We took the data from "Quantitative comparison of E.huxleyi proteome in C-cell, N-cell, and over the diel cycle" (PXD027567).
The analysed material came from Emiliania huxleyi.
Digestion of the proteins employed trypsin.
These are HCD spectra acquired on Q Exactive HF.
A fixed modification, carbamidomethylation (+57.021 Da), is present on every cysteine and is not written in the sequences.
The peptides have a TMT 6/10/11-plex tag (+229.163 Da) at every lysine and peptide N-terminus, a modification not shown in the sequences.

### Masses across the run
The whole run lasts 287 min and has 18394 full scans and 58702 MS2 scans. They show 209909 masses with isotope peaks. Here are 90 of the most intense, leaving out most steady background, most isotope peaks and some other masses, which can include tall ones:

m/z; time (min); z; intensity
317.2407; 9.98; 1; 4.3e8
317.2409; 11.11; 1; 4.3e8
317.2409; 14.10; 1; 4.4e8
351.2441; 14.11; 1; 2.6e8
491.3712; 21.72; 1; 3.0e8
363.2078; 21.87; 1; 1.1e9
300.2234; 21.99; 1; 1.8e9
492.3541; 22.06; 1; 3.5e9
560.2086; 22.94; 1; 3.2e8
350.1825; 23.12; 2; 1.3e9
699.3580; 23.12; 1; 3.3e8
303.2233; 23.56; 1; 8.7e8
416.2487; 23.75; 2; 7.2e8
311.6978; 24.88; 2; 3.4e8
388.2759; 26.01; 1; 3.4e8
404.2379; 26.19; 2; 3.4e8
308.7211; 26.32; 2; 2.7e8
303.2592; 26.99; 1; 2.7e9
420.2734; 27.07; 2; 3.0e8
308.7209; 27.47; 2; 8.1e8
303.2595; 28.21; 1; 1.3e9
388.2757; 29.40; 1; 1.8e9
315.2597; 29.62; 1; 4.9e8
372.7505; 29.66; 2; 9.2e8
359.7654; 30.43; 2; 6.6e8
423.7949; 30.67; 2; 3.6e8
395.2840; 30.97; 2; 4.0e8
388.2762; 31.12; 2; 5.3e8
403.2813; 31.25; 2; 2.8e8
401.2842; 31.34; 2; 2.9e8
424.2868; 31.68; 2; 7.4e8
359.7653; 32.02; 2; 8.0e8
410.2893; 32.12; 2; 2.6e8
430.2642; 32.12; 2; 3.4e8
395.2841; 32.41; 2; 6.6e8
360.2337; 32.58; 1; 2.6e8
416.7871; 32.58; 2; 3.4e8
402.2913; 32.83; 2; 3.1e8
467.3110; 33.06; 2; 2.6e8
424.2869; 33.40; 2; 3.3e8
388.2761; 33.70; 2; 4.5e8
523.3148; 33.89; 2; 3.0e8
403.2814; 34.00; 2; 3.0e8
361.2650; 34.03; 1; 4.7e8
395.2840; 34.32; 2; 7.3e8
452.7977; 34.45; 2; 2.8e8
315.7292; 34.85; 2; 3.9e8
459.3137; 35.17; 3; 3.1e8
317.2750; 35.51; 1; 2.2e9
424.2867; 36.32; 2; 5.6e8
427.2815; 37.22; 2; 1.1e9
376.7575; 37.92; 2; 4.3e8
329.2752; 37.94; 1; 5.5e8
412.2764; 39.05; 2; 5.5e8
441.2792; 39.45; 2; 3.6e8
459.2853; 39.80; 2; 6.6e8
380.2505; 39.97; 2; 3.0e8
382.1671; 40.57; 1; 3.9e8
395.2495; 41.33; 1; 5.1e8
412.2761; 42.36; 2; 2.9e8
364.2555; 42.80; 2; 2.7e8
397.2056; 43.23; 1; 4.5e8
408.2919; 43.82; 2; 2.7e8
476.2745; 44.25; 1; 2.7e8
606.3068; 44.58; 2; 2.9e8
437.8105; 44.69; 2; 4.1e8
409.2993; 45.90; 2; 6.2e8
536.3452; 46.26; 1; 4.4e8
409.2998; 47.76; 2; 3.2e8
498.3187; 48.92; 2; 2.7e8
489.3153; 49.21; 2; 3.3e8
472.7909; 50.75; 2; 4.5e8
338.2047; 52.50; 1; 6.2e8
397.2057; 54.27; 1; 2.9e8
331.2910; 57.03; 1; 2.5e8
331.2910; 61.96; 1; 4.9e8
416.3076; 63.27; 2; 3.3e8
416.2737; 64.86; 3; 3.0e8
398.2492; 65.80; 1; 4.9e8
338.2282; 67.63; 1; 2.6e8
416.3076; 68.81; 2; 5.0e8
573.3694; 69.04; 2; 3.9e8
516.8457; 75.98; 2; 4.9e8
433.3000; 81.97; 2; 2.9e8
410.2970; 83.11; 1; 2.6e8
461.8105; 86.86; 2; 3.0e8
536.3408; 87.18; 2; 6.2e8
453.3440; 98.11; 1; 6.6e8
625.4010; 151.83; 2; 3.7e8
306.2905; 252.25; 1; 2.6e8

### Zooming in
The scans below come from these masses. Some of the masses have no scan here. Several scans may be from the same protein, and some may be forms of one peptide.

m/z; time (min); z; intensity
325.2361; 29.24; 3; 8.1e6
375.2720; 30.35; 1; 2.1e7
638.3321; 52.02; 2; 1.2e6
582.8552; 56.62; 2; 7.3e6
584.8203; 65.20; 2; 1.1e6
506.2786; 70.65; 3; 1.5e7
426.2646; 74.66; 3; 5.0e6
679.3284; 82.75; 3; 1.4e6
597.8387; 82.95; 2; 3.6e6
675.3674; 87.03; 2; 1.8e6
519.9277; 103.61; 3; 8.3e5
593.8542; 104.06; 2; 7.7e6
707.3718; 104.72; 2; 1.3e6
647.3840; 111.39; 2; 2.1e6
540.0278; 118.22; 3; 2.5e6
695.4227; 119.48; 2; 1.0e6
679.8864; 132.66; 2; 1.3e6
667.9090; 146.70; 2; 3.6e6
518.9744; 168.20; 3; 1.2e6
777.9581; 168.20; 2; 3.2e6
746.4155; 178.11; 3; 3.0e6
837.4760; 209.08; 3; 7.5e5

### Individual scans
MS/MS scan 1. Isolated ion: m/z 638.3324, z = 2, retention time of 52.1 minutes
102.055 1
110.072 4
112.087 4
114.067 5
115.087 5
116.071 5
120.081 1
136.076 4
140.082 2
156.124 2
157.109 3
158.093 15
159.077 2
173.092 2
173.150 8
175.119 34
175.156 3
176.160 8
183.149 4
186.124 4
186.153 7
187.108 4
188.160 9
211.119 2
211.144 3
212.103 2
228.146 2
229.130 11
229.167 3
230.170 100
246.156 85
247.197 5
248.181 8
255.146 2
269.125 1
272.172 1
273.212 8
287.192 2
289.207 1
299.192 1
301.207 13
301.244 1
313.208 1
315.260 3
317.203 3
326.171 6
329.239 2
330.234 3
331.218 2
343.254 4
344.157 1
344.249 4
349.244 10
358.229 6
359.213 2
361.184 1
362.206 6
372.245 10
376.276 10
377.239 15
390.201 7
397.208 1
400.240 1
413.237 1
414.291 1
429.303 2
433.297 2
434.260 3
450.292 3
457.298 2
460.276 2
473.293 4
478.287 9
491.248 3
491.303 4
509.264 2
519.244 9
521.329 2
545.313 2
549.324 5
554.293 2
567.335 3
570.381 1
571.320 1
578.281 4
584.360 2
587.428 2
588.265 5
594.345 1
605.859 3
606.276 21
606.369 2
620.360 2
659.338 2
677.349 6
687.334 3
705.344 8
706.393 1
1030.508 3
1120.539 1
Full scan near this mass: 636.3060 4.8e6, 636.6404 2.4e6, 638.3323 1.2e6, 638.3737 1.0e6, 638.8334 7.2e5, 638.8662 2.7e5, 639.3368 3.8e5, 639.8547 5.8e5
Matches:
1) CESVPLDAR: 95%
Protein: Glutamyl-tRNA synthetase (EMIHUDRAFT_416006, R1C575)
Fragment annotation: y1 = 175.119; y2 = 246.156; y3 = 361.184; y5 = 571.320; b1 = 390.201; b2 = 519.244; b3 = 606.276; b4 = 705.344; b7 = 1030.508; y1-18 = 157.109; y1-17 = 158.093; y2-18 = 228.146; y2-17 = 229.130; y3-17 = 344.157; y5-17 = 554.293; b3-18 = 588.265; b4-18 = 687.334; a1 = 362.206; a2 = 491.248; a3 = 578.281; a4 = 677.349; internal PLD = 326.171; internal PLDA = 397.208; E immonium = 102.055; R-17 immonium = 112.087; whole tag = 230.170

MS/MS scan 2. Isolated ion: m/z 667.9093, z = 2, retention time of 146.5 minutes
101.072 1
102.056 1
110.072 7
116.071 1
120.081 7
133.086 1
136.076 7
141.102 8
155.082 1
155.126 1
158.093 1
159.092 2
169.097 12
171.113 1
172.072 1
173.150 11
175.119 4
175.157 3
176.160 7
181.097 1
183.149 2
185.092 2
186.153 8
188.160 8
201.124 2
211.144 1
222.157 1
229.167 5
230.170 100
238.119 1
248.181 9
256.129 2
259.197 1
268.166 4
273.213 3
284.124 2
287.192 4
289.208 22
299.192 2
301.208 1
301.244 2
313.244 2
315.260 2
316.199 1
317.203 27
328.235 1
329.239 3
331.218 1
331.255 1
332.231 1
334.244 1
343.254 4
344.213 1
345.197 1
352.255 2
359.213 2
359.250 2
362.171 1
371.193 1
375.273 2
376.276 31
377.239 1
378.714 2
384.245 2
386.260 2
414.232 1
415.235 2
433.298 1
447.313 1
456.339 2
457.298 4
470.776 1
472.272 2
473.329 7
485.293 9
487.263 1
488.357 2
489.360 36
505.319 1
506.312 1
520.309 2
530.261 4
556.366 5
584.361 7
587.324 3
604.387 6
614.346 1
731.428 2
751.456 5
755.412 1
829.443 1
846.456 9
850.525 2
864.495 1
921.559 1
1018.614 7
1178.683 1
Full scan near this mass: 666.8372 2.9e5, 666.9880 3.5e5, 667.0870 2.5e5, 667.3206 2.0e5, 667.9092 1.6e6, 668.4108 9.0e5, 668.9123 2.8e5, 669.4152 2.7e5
Matches:
1) SPAVFDLK: 99%
Protein: Glutamyl-tRNA synthetase (EMIHUDRAFT_416006, R1C575)
Fragment annotation: y1 = 376.276; y2 = 489.360; y3 = 604.387; y4 = 751.456; y5 = 850.525; y6 = 921.559; y7 = 1018.614; b1 = 317.203; b3 = 485.293; b4 = 584.361; b5 = 731.428; b6 = 846.456; y1-17 = 359.250; a1 = 289.208; a2 = 386.260; a3 = 457.298; a4 = 556.366; internal PAV = 268.166; internal VFD = 362.171; internal PAVF = 415.235; internal PAVFD = 530.261; F immonium = 120.081; whole tag = 230.170

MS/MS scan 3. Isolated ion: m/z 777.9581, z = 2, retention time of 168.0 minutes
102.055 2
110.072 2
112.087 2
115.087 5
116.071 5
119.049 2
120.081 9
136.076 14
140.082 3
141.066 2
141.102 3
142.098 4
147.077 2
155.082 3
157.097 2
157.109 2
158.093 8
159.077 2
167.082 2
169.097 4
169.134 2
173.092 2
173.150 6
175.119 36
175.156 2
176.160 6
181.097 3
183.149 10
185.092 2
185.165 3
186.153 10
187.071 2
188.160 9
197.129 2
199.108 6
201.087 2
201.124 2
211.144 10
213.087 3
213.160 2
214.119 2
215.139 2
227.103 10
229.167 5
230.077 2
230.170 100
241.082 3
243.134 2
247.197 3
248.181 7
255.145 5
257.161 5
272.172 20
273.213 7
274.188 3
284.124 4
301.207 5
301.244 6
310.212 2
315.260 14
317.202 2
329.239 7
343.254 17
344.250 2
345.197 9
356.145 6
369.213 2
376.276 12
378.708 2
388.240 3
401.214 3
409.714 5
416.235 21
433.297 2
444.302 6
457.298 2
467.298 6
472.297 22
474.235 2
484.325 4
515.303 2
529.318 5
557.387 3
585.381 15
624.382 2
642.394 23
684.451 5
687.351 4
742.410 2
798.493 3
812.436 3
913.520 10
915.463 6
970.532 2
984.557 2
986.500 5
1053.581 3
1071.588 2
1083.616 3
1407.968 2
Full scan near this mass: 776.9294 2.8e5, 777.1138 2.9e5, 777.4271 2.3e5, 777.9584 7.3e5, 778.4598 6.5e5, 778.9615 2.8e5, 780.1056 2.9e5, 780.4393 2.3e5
Matches:
1) IELVNDASPLVR: 99%
Protein: Glutamyl-tRNA synthetase (EMIHUDRAFT_416006, R1C575)
Fragment annotation: y1 = 175.119; y2 = 274.188; y4 = 484.325; y6 = 642.394; y9 = 970.532; y10 = 1083.616; b1 = 343.254; b2 = 472.297; b3 = 585.381; b4 = 684.451; b5 = 798.493; b6 = 913.520; b7 = 984.557; b8 = 1071.588; y1-18 = 157.109; y1-17 = 158.093; y2-17 = 257.161; y4-17 = 467.298; y6-18 = 624.382; b8-18 = 1053.581; a1 = 315.260; a2 = 444.302; a3 = 557.387; internal PLV = 310.212; internal ASPL = 369.213; E immonium = 102.055; R-17 immonium = 112.087; whole tag = 230.170

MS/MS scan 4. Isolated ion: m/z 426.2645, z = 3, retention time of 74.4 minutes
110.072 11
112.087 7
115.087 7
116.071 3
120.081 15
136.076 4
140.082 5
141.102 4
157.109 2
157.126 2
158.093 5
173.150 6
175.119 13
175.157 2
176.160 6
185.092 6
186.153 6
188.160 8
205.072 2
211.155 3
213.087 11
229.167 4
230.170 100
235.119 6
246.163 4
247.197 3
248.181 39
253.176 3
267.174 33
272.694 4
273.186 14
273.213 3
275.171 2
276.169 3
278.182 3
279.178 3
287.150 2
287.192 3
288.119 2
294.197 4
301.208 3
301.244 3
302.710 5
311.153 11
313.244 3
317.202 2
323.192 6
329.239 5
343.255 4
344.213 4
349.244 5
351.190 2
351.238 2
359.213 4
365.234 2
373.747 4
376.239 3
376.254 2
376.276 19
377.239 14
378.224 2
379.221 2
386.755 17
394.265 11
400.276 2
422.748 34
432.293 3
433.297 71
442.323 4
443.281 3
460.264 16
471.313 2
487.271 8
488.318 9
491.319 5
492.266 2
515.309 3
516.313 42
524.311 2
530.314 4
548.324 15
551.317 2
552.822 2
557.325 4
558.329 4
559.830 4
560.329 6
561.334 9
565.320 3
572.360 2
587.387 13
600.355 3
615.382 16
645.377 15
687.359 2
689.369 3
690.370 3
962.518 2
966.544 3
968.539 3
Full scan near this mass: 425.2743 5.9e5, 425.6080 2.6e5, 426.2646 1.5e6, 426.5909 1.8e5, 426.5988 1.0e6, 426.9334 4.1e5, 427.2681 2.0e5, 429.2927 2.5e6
Matches:
1) FRVPDGK: 99%
Protein: Glutamyl-tRNA synthetase (EMIHUDRAFT_416006, R1C575)
Fragment annotation: y1 = 376.276; y2 = 433.297; y3 = 548.324; y4 = 645.377; y4(2+) = 323.192; b1 = 377.239; b2(2+) = 267.174; b4(2+) = 365.234; b5(2+) = 422.748; y3-18 = 530.314; b2-17 = 516.313; b3-17 = 615.382; a1 = 349.244; R-17 immonium = 112.087; F immonium = 120.081; whole tag = 230.170

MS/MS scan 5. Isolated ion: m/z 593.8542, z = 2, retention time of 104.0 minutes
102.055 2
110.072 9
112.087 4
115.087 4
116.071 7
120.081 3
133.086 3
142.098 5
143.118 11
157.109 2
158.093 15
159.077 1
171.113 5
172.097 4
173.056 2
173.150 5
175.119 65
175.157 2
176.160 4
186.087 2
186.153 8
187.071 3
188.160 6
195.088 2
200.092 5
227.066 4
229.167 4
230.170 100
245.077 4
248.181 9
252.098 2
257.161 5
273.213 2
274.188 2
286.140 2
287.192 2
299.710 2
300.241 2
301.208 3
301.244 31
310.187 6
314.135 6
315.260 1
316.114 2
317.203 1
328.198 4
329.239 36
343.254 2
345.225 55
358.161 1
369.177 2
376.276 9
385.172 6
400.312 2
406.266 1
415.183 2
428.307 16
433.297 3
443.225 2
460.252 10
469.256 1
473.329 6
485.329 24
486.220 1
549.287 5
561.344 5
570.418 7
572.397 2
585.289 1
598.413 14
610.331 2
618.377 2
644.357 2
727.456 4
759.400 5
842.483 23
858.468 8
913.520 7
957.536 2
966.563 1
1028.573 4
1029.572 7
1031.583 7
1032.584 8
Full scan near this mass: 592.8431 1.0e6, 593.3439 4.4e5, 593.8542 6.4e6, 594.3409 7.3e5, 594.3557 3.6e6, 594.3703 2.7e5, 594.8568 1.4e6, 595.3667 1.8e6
Matches:
1) VVGIEDAVR: 99%
Protein: Glutamyl-tRNA synthetase (EMIHUDRAFT_416006, R1C575)
Fragment annotation: y1 = 175.119; y2 = 274.188; y3 = 345.225; y4 = 460.252; y7 = 759.400; y8 = 858.468; b1 = 329.239; b2 = 428.307; b3 = 485.329; b4 = 598.413; b5 = 727.456; b6 = 842.483; b7 = 913.520; y1-18 = 157.109; y1-17 = 158.093; y2-17 = 257.161; y3-17 = 328.198; y4-17 = 443.225; a1 = 301.244; a2 = 400.312; a4 = 570.418; internal GI-28 = 143.118; internal DA-28 = 159.077; internal GI = 171.113; internal DA = 187.071; internal ED-18 = 227.066; internal ED = 245.077; internal DAV = 286.140; internal EDA = 316.114; internal IED = 358.161; internal GIED = 415.183; E immonium = 102.055; R-17 immonium = 112.087; whole tag = 230.170

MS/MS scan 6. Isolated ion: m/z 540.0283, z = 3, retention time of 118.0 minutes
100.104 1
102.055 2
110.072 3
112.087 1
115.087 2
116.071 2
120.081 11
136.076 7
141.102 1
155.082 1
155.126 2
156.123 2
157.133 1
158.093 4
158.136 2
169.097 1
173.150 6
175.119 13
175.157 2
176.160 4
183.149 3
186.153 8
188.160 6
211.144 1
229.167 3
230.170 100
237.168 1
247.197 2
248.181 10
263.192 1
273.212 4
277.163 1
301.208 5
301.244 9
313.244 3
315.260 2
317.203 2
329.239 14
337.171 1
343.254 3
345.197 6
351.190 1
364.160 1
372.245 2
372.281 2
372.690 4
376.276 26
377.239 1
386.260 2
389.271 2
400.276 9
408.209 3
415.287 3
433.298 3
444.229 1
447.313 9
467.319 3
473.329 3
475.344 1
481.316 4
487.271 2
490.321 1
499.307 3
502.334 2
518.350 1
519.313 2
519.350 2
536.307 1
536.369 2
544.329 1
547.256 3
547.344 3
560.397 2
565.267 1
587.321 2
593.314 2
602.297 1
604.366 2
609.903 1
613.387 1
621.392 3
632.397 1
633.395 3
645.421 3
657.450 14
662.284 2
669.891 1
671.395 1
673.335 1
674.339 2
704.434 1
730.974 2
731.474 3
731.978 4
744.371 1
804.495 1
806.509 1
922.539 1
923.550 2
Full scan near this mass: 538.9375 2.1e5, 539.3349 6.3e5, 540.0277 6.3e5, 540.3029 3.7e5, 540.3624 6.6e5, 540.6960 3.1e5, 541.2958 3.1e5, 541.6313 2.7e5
Matches:
1) VAFGKPLAK: 99%
Protein: Acyl-CoA dehydrogenase family member 11 (EMIHUDRAFT_441547, R1DF70)
Fragment annotation: y1 = 376.276; y2 = 447.313; y3 = 560.397; y4 = 657.450; y6(2+) = 536.369; y7(2+) = 609.903; y8(2+) = 645.421; b1 = 329.239; b2 = 400.276; b3 = 547.344; b4 = 604.366; b5(2+) = 481.316; b8-17(2+) = 613.387; a1 = 301.244; a2 = 372.281; a3 = 519.350; internal AFGK = 633.395; F immonium = 120.081; whole tag = 230.170

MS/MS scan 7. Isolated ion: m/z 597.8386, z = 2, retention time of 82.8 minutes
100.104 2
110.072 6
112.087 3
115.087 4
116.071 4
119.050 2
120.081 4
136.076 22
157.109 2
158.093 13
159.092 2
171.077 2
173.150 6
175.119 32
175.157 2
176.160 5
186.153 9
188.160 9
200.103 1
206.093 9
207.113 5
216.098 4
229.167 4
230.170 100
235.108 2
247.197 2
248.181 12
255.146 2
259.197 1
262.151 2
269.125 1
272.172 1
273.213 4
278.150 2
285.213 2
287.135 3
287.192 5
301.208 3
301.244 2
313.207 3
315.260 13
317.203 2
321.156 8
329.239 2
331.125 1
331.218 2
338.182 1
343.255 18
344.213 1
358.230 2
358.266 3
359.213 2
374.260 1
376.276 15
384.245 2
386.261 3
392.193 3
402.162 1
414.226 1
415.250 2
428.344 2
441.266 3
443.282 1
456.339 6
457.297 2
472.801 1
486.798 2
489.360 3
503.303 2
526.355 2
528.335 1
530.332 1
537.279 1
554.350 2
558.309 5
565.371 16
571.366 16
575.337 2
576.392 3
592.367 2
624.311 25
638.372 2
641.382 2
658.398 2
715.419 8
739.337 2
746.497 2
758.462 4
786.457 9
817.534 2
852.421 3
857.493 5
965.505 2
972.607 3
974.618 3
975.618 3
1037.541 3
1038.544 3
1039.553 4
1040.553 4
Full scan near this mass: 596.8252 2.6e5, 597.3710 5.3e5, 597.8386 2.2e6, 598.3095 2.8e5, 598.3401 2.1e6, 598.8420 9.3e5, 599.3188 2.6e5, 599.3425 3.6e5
Matches:
1) LLDSGAAYR: 99%
Protein: Glutamyl-tRNA synthetase (EMIHUDRAFT_416006, R1C575)
Fragment annotation: y1 = 175.119; y2 = 338.182; y5 = 537.279; y6 = 624.311; y7 = 739.337; y8 = 852.421; b1 = 343.255; b2 = 456.339; b3 = 571.366; b4 = 658.398; b5 = 715.419; b6 = 786.457; b7 = 857.493; y1-18 = 157.109; y1-17 = 158.093; y2-17 = 321.156; y3-17 = 392.193; a1 = 315.260; a2 = 428.344; a6 = 758.462; internal GAA = 200.103; internal SGA = 216.098; internal SGAA = 287.135; internal DSGA = 331.125; R-17 immonium = 112.087; Y immonium = 136.076; whole tag = 230.170

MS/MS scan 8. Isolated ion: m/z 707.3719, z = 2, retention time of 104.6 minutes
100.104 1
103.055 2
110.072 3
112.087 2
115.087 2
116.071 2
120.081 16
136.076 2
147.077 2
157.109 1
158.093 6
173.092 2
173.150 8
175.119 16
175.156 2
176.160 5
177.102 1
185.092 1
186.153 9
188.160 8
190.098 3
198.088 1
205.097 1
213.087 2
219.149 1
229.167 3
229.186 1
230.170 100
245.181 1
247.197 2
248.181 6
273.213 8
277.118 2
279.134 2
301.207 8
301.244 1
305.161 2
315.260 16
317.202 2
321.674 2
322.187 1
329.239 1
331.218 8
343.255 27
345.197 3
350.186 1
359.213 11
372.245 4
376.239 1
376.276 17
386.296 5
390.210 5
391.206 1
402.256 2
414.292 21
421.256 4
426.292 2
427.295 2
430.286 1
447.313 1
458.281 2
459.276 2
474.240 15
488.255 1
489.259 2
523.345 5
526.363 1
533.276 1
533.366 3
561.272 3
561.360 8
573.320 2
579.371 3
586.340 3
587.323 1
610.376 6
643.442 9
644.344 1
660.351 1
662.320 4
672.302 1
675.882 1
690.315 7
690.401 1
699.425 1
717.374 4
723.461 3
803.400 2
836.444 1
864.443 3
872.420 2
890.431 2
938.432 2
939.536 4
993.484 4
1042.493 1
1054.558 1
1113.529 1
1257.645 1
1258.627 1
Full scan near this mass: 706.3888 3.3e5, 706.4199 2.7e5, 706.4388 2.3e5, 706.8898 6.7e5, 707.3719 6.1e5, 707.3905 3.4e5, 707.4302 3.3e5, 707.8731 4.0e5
Matches:
1) AASNSGFEVFR: 99%
Protein: Uncharacterized protein (EHUX00137_LOCUS12351, A0A7S3S2V4)
Fragment annotation: y1 = 175.119; y2 = 322.187; y3 = 421.256; y9 = 1042.493; y10 = 1113.529; b1 = 301.207; b2 = 372.245; b3 = 459.276; b4 = 573.320; b5 = 660.351; b6 = 717.374; b7 = 864.443; b8 = 993.484; y1-18 = 157.109; y1-17 = 158.093; y2-17 = 305.161; y4-17 = 533.276; y8-17 = 938.432; a1 = 273.213; a7 = 836.444; R-17 immonium = 112.087; F immonium = 120.081; whole tag = 230.170

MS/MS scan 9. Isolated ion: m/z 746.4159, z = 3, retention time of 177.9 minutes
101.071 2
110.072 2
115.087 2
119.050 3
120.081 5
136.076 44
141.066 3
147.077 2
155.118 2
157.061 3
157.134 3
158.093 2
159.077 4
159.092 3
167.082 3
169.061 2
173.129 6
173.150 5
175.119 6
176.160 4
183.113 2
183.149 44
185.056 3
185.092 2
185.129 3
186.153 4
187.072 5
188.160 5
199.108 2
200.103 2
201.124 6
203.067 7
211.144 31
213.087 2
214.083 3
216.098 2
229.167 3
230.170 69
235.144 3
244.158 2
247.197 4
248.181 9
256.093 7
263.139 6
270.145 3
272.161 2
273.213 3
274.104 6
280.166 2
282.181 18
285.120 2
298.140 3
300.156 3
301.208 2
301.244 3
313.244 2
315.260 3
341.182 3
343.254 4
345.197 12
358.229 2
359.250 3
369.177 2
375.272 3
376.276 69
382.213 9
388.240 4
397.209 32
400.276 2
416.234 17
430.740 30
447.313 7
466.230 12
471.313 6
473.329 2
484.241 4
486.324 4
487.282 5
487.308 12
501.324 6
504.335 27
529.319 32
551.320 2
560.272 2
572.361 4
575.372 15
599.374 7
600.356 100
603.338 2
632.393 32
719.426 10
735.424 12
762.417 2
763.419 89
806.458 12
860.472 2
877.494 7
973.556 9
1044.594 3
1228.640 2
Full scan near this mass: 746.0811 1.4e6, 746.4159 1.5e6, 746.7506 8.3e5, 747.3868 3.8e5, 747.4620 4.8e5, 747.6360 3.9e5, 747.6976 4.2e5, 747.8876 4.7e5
Matches:
1) DALAYPLADSLASSGAQK selected as M+1: 99%
Protein: Glutamyl-tRNA synthetase (EMIHUDRAFT_416006, R1C575)
Fragment annotation: y1 = 376.276; y2 = 504.335; y3 = 575.372; y4 = 632.393; y5 = 719.426; y6 = 806.458; y7 = 877.494; b1 = 345.197; b2 = 416.234; b3 = 529.319; b4 = 600.356; b5 = 763.419; b6 = 860.472; b7 = 973.556; b8 = 1044.594; y1-17 = 359.250; y2-18 = 486.324; y2-17 = 487.308; y2-17(2+) = 244.158; y7-17(2+) = 430.740; y8-17(2+) = 487.282; b10-18 = 1228.640; a2 = 388.240; a3 = 501.324; a4 = 572.361; a5 = 735.424; internal AS-18 = 141.066; internal AL-28 = 157.134; internal AS = 159.077; internal SL-28 = 173.129; internal SL-18 = 183.113; internal PL-28 = 183.149; internal DS-18 = 185.056; internal AL = 185.129; internal AD = 187.072; internal AQ = 200.103; internal SL = 201.124; internal DS = 203.067; internal PL = 211.144; internal SGA = 216.098; internal ADS-18 = 256.093; internal SLA = 272.161; internal ADS = 274.104; internal PLA = 282.181; internal LAD = 300.156; internal PLAD = 397.209; internal PLADS = 484.241; Q immonium = 101.071; Y immonium = 136.076; whole tag = 230.170

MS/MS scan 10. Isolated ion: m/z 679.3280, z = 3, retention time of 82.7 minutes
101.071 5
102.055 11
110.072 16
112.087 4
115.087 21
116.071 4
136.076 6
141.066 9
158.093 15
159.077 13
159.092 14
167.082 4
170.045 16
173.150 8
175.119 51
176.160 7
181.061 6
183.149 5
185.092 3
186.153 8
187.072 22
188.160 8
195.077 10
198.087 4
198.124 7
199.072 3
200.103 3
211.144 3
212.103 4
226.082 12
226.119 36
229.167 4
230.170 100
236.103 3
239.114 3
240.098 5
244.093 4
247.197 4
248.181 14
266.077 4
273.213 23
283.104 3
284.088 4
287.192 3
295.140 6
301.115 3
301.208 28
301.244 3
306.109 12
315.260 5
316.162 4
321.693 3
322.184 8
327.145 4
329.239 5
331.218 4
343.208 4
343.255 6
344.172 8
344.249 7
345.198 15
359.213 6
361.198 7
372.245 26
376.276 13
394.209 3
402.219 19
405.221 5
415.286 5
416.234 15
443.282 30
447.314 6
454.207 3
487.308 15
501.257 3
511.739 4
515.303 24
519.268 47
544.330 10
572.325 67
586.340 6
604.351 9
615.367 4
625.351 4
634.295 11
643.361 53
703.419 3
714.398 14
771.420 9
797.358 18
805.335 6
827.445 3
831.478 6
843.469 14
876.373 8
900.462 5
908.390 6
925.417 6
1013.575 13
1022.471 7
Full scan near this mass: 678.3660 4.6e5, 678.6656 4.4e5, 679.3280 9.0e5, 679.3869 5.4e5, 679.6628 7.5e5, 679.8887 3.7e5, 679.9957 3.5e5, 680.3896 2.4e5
Matches:
1) AAAEAAGENPQYDGTWR: 99%
Protein: Glutamyl-tRNA synthetase (EMIHUDRAFT_416006, R1C575)
Fragment annotation: y1 = 175.119; y2 = 361.198; y4 = 519.268; y5 = 634.295; y6 = 797.358; y7 = 925.417; y8 = 1022.471; y8(2+) = 511.739; b1 = 301.208; b2 = 372.245; b3 = 443.282; b4 = 572.325; b5 = 643.361; b6 = 714.398; b7 = 771.420; b8 = 900.462; y1-17 = 158.093; y2-17 = 344.172; y4-18 = 501.257; y7-17 = 908.390; y7-18(2+) = 454.207; b5-18 = 625.351; a1 = 273.213; a2 = 344.249; a3 = 415.286; a4 = 544.330; a5 = 615.367; internal GT-18 = 141.066; internal GT = 159.077; internal GE = 187.072; internal PQ-28 = 198.124; internal AAG = 200.103; internal NP = 212.103; internal EN-18 = 226.082; internal PQ = 226.119; internal EN = 244.093; internal GEN-18 = 283.104; internal GEN = 301.115; Q immonium = 101.071; E immonium = 102.055; R-17 immonium = 112.087; Y immonium = 136.076; W immonium = 159.092; whole tag = 230.170

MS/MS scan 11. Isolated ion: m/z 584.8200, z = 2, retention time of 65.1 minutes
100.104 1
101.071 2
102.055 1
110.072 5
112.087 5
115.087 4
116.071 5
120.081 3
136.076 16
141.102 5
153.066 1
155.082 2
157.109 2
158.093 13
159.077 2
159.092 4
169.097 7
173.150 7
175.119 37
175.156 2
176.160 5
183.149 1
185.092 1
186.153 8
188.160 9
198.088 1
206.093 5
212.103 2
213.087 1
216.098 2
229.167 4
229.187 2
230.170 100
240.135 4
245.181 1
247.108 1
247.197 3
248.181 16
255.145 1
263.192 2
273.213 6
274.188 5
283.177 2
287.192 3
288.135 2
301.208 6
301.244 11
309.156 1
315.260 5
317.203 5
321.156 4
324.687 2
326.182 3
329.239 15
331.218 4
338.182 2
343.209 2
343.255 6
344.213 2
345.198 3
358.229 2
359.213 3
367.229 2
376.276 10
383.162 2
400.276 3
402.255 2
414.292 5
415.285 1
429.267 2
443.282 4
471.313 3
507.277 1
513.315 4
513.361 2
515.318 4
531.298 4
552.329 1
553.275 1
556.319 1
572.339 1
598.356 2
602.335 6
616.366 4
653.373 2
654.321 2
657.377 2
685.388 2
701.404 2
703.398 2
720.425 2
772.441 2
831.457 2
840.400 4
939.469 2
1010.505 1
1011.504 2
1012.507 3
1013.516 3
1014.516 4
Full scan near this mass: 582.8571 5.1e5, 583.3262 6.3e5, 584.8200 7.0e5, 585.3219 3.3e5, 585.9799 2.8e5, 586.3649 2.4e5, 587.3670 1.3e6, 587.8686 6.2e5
Matches:
1) VWTSQYR: 85%
2) something else: 15%
Protein: Acyl-CoA dehydrogenase family member 11 (EMIHUDRAFT_441547, R1DF70)
Fragment annotation: y1 = 175.119; y2 = 338.182; y4 = 553.275; y5 = 654.321; y6 = 840.400; b1 = 329.239; b2 = 515.318; b3 = 616.366; b4 = 703.398; b5 = 831.457; y1-18 = 157.109; y1-17 = 158.093; y2-17 = 321.156; b3-18 = 598.356; b4-18 = 685.388; a1 = 301.244; Q immonium = 101.071; R-17 immonium = 112.087; Y immonium = 136.076; W immonium = 159.092; whole tag = 230.170

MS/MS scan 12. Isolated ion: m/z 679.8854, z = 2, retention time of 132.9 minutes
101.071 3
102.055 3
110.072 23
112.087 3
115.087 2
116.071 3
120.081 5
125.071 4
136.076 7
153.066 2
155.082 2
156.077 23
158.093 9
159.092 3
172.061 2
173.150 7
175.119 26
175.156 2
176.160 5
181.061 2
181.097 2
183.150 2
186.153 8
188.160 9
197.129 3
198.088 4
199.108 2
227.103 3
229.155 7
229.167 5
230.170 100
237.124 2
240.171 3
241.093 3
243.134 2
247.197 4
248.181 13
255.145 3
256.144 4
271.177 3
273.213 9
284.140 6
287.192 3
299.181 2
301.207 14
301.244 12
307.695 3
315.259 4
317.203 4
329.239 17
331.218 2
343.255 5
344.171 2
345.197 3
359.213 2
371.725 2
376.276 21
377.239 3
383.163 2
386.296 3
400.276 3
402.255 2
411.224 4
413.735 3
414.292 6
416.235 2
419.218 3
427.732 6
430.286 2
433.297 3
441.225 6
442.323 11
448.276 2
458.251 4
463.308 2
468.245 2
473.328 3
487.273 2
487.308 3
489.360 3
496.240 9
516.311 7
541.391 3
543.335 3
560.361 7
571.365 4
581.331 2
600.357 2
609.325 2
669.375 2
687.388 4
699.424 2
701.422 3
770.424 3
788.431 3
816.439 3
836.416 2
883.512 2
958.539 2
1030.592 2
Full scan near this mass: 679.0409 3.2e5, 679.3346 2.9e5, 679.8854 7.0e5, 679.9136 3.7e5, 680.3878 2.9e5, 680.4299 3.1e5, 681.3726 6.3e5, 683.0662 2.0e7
Matches:
1) ALEGSTIPWR: 90%
Protein: Uncharacterized protein (EHUX00137_LOCUS12351, A0A7S3S2V4)
Fragment annotation: y1 = 175.119; y3 = 458.251; y7 = 816.439; b1 = 301.207; b2 = 414.292; b3 = 543.335; b4 = 600.357; b5 = 687.388; b6 = 788.431; y1-17 = 158.093; y2-17 = 344.171; y3-17 = 441.225; b5-18 = 669.375; b6-18 = 770.424; b7-18 = 883.512; a1 = 273.213; a2 = 386.296; E immonium = 102.055; R-17 immonium = 112.087; W immonium = 159.092; whole tag = 230.170

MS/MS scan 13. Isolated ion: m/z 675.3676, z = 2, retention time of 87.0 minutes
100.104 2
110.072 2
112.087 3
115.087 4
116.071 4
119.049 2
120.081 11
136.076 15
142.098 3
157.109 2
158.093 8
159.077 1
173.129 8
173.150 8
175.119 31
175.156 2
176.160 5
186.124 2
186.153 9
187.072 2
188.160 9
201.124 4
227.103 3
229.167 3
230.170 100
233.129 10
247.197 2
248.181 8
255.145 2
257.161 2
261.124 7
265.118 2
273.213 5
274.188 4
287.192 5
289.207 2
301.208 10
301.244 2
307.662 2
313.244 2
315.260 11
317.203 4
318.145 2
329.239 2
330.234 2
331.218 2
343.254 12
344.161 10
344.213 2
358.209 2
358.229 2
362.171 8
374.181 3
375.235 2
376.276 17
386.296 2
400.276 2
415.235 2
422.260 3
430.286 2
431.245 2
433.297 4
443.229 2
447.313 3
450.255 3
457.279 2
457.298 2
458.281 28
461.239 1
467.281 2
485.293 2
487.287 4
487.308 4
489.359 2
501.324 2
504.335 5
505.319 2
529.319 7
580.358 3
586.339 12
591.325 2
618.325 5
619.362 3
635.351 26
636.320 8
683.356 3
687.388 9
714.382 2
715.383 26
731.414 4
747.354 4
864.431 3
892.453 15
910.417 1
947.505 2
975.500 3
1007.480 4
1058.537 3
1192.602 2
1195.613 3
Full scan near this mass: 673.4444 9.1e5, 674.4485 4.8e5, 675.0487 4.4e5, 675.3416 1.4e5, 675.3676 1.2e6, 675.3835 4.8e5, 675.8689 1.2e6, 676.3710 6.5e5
Matches:
1) LDAGEPYTVR: 99%
Protein: Glutamyl-tRNA synthetase (EMIHUDRAFT_416006, R1C575)
Fragment annotation: y1 = 175.119; y2 = 274.188; y3 = 375.235; y5 = 635.351; y8 = 892.453; y9 = 1007.480; b1 = 343.254; b2 = 458.281; b3 = 529.319; b4 = 586.339; b5 = 715.383; b7 = 975.500; y1-18 = 157.109; y1-17 = 158.093; y2-17 = 257.161; y3-17 = 358.209; y5-17 = 618.325; b8-18 = 1058.537; a1 = 315.260; a2 = 430.286; a3 = 501.324; a5 = 687.388; a7 = 947.505; internal PYT-18 = 344.161; internal PYT = 362.171; internal PYTV = 461.239; R-17 immonium = 112.087; Y immonium = 136.076; whole tag = 230.170

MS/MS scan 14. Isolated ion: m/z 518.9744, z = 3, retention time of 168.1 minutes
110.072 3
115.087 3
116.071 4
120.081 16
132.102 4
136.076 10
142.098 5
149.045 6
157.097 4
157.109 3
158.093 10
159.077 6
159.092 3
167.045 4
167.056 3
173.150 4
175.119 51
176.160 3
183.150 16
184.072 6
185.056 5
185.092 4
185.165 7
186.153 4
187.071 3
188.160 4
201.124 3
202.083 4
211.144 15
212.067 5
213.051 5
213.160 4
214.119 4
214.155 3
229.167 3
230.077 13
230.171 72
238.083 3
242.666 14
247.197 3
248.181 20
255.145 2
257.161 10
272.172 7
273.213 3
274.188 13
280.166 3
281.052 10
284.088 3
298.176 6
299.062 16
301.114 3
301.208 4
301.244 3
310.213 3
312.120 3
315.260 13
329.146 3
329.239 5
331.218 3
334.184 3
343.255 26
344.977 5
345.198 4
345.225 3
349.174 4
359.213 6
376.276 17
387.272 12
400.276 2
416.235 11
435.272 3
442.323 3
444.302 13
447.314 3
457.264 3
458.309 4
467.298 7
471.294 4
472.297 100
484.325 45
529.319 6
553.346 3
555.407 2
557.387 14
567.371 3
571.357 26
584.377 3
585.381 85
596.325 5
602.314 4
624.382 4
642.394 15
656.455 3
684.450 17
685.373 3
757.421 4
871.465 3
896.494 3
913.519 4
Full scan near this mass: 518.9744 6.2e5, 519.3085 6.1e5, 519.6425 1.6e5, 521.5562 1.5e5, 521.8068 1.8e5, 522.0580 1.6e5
Same neutral mass as scan 3, in a different charge state and at about the same time. The peaks in common include that scan's b2, b3, b4, b6, y1, y2, y4 and y6.
Matches:
1) IELVNDASPLVR: 99%
Protein: Glutamyl-tRNA synthetase (EMIHUDRAFT_416006, R1C575)
Fragment annotation: y1 = 175.119; y2 = 274.188; y3 = 387.272; y4 = 484.325; y4(2+) = 242.666; y5 = 571.357; y6 = 642.394; y7 = 757.421; y8 = 871.465; b1 = 343.255; b2 = 472.297; b3 = 585.381; b4 = 684.450; b6 = 913.519; y1-18 = 157.109; y1-17 = 158.093; y2-17 = 257.161; y4-17 = 467.298; y5-18 = 553.346; y6-18 = 624.382; b3-18 = 567.371; b6-17 = 896.494; a1 = 315.260; a2 = 444.302; a3 = 557.387; a4 = 656.455; internal SP-28 = 157.097; internal AS = 159.077; internal PL-28 = 183.150; internal SP = 185.092; internal LV-28 = 185.165; internal DA = 187.071; internal ND-28 = 202.083; internal PL = 211.144; internal LV = 213.160; internal VN = 214.119; internal ND = 230.077; internal SPL-18 = 280.166; internal SPL = 298.176; internal NDA = 301.114; internal PLV = 310.213; internal VND = 329.146; whole tag = 230.171

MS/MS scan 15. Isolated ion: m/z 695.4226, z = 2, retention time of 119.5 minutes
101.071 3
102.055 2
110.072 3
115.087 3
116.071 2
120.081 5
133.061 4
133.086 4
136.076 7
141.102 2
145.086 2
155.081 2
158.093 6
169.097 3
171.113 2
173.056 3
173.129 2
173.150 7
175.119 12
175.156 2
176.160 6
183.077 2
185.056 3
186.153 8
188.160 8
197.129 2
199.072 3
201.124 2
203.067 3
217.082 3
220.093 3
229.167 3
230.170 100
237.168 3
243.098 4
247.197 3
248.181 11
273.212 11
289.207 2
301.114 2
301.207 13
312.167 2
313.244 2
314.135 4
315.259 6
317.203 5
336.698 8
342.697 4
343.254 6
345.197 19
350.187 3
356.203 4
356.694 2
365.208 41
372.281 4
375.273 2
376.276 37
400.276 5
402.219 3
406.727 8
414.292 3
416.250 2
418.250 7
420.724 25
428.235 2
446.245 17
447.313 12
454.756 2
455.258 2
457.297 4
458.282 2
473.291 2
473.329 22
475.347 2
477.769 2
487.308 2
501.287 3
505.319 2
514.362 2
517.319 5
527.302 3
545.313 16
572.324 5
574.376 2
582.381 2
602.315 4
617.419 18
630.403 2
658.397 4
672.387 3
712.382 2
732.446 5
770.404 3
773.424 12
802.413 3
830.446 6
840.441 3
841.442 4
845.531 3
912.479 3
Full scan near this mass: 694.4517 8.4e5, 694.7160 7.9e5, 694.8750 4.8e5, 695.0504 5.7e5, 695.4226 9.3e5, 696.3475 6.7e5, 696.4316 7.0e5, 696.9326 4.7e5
Matches:
1) DTVIDGIAK: 99%
Protein: Acyl-CoA dehydrogenase family member 11 (EMIHUDRAFT_441547, R1DF70)
Fragment annotation: y1 = 376.276; y2 = 447.313; y4 = 617.419; y5 = 732.446; y6 = 845.531; b1 = 345.197; b2 = 446.245; b3 = 545.313; b4 = 658.397; b5 = 773.424; b6 = 830.446; b2-18 = 428.235; b3-18 = 527.302; a1 = 317.203; a2 = 418.250; a3 = 517.319; a4 = 630.403; whole tag = 230.170

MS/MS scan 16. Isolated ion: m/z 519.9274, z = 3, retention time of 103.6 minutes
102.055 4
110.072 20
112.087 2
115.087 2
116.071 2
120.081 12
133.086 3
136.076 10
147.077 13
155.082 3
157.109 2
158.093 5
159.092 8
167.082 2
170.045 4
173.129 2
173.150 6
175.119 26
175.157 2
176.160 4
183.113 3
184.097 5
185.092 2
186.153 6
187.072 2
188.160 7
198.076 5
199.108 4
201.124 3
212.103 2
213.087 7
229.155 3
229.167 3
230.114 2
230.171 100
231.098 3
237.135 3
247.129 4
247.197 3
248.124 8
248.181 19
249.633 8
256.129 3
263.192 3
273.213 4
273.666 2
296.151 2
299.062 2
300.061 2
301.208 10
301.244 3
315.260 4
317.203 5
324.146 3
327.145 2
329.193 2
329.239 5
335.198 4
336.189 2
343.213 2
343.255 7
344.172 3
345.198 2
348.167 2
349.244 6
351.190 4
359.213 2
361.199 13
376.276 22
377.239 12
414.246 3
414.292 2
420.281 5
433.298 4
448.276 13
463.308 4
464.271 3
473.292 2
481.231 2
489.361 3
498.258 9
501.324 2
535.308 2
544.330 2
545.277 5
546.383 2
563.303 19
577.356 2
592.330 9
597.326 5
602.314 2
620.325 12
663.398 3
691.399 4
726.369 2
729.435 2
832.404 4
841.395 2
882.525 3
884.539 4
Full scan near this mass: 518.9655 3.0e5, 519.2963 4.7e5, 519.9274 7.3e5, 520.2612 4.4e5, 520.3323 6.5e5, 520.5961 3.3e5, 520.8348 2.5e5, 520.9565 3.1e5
Matches:
1) FADGPDEVHWR: 99%
Protein: Acyl-CoA dehydrogenase family member 11 (EMIHUDRAFT_441547, R1DF70)
Fragment annotation: y1 = 175.119; y2 = 361.199; y3 = 498.258; y3(2+) = 249.633; y4 = 597.326; y5 = 726.369; y6 = 841.395; b1 = 377.239; b2 = 448.276; b3 = 563.303; b4 = 620.325; b6 = 832.404; y1-18 = 157.109; y1-17 = 158.093; y2-17 = 344.172; y3-17 = 481.231; b4-18 = 602.314; a1 = 349.244; a2 = 420.281; a3 = 535.308; a4 = 592.330; E immonium = 102.055; H immonium = 110.072; R-17 immonium = 112.087; F immonium = 120.081; W immonium = 159.092; whole tag = 230.171

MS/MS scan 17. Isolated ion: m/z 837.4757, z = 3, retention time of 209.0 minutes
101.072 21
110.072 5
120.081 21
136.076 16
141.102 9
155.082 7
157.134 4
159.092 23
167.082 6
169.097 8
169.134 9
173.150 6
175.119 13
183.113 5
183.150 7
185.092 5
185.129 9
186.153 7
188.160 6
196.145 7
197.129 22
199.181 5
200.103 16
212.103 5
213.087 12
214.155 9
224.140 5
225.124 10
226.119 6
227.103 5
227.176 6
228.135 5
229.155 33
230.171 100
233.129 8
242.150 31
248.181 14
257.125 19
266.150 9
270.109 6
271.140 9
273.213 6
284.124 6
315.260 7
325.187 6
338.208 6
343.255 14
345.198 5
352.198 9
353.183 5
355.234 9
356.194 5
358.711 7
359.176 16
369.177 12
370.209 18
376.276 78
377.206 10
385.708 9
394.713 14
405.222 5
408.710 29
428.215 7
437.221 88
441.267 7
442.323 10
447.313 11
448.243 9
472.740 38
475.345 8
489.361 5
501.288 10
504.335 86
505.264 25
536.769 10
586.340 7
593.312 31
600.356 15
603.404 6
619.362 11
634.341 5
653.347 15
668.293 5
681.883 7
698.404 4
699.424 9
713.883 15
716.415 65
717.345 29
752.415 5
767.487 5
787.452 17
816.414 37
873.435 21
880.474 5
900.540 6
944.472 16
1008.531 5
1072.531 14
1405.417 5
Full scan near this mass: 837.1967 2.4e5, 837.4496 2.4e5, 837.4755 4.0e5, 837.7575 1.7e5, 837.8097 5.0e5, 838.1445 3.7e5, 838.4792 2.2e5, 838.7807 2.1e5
Matches:
1) M(ox)AGPDVGAQLQLLALAPDGAK: 99%
Protein: Glutamyl-tRNA synthetase (EMIHUDRAFT_416006, R1C575)
Fragment annotation: y1 = 376.276; y2 = 447.313; y3 = 504.335; y4 = 619.362; y5 = 716.415; y5(2+) = 358.711; y6 = 787.452; y7 = 900.540; b1 = 377.206; b2 = 448.243; b3 = 505.264; b5 = 717.345; b6 = 816.414; b7 = 873.435; b8 = 944.472; b9 = 1072.531; y5-18 = 698.404; b3-64 = 441.267; b5-64 = 653.347; b6-64 = 752.415; b8-64 = 880.474; b9-64 = 1008.531; internal AGP = 226.119; internal VGA = 228.135; internal GAQ = 257.125; internal GPD = 270.109; internal APD = 284.124; internal LQL = 355.234; internal VGAQ = 356.194; internal GPDV = 369.177; internal QLQ = 370.209; Q immonium = 101.072; whole tag = 230.171

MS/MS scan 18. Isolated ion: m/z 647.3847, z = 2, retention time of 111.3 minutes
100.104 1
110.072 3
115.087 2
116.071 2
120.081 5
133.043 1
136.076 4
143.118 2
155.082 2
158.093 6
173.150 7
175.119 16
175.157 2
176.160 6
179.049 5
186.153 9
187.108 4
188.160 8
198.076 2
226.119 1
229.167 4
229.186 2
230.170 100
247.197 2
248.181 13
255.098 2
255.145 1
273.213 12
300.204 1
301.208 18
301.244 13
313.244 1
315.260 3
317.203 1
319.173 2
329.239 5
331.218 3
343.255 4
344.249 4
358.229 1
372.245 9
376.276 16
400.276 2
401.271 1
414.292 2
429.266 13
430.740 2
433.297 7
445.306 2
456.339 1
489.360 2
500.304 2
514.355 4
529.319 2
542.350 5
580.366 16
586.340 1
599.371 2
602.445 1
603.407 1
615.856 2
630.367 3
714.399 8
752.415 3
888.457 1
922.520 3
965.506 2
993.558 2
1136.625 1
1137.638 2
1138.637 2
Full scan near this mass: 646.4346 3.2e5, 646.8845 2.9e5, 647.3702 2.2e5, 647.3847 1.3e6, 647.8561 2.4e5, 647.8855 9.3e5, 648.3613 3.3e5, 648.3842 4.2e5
Matches:
1) AAGLGDFGK: 99%
Protein: Acyl-CoA dehydrogenase family member 11 (EMIHUDRAFT_441547, R1DF70)
Fragment annotation: y1 = 376.276; y2 = 433.297; y3 = 580.366; y5 = 752.415; y7 = 922.520; y8 = 993.558; b1 = 301.208; b2 = 372.245; b3 = 429.266; b4 = 542.350; b5 = 599.371; b6 = 714.399; a1 = 273.213; a2 = 344.249; a3 = 401.271; a4 = 514.355; F immonium = 120.081; whole tag = 230.170

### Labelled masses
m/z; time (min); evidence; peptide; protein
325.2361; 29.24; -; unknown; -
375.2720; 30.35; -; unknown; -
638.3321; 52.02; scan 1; CESVPLDAR; Glutamyl-tRNA synthetase (R1C575)
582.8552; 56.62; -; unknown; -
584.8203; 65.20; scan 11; VWTSQYR; Acyl-CoA dehydrogenase family member 11 (R1DF70)
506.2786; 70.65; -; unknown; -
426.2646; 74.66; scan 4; FRVPDGK; Glutamyl-tRNA synthetase (R1C575)
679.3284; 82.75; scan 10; AAAEAAGENPQYDGTWR; Glutamyl-tRNA synthetase (R1C575)
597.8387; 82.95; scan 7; LLDSGAAYR; Glutamyl-tRNA synthetase (R1C575)
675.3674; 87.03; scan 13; LDAGEPYTVR; Glutamyl-tRNA synthetase (R1C575)
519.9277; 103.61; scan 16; FADGPDEVHWR; Acyl-CoA dehydrogenase family member 11 (R1DF70)
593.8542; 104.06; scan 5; VVGIEDAVR; Glutamyl-tRNA synthetase (R1C575)
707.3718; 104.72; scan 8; AASNSGFEVFR; Uncharacterized protein (A0A7S3S2V4)
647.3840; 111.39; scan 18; AAGLGDFGK; Acyl-CoA dehydrogenase family member 11 (R1DF70)
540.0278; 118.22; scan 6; VAFGKPLAK; Acyl-CoA dehydrogenase family member 11 (R1DF70)
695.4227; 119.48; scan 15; DTVIDGIAK; Acyl-CoA dehydrogenase family member 11 (R1DF70)
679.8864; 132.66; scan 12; ALEGSTIPWR; Uncharacterized protein (A0A7S3S2V4)
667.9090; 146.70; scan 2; SPAVFDLK; Glutamyl-tRNA synthetase (R1C575)
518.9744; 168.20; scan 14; IELVNDASPLVR; Glutamyl-tRNA synthetase (R1C575)
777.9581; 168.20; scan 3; IELVNDASPLVR; Glutamyl-tRNA synthetase (R1C575)
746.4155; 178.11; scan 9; DALAYPLADSLASSGAQK selected as M+1; Glutamyl-tRNA synthetase (R1C575)
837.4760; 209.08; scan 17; M(ox)AGPDVGAQLQLLALAPDGAK; Glutamyl-tRNA synthetase (R1C575)

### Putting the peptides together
- Scans 1, 2, 3, 4, 5, 7, 9, 10, 13, 14 and 17: 10 peptides of Glutamyl-tRNA synthetase (EMIHUDRAFT_416006, R1C575). These scans cover residues 145-153, 166-182, 193-218, 375-382, 433-462 and 525-554 of its 571 residues.
- Scans 6, 11, 15, 16 and 18: 5 peptides of Acyl-CoA dehydrogenase family member 11 (EMIHUDRAFT_441547, R1DF70). These scans cover residues 183-191, 202-208, 717-725, 727-735 and 813-823 of its 879 residues.
- Scans 8 and 12: 2 peptides of Uncharacterized protein (EHUX00137_LOCUS12351, A0A7S3S2V4). These scans cover residues 134-144 and 200-209 of its 286 residues.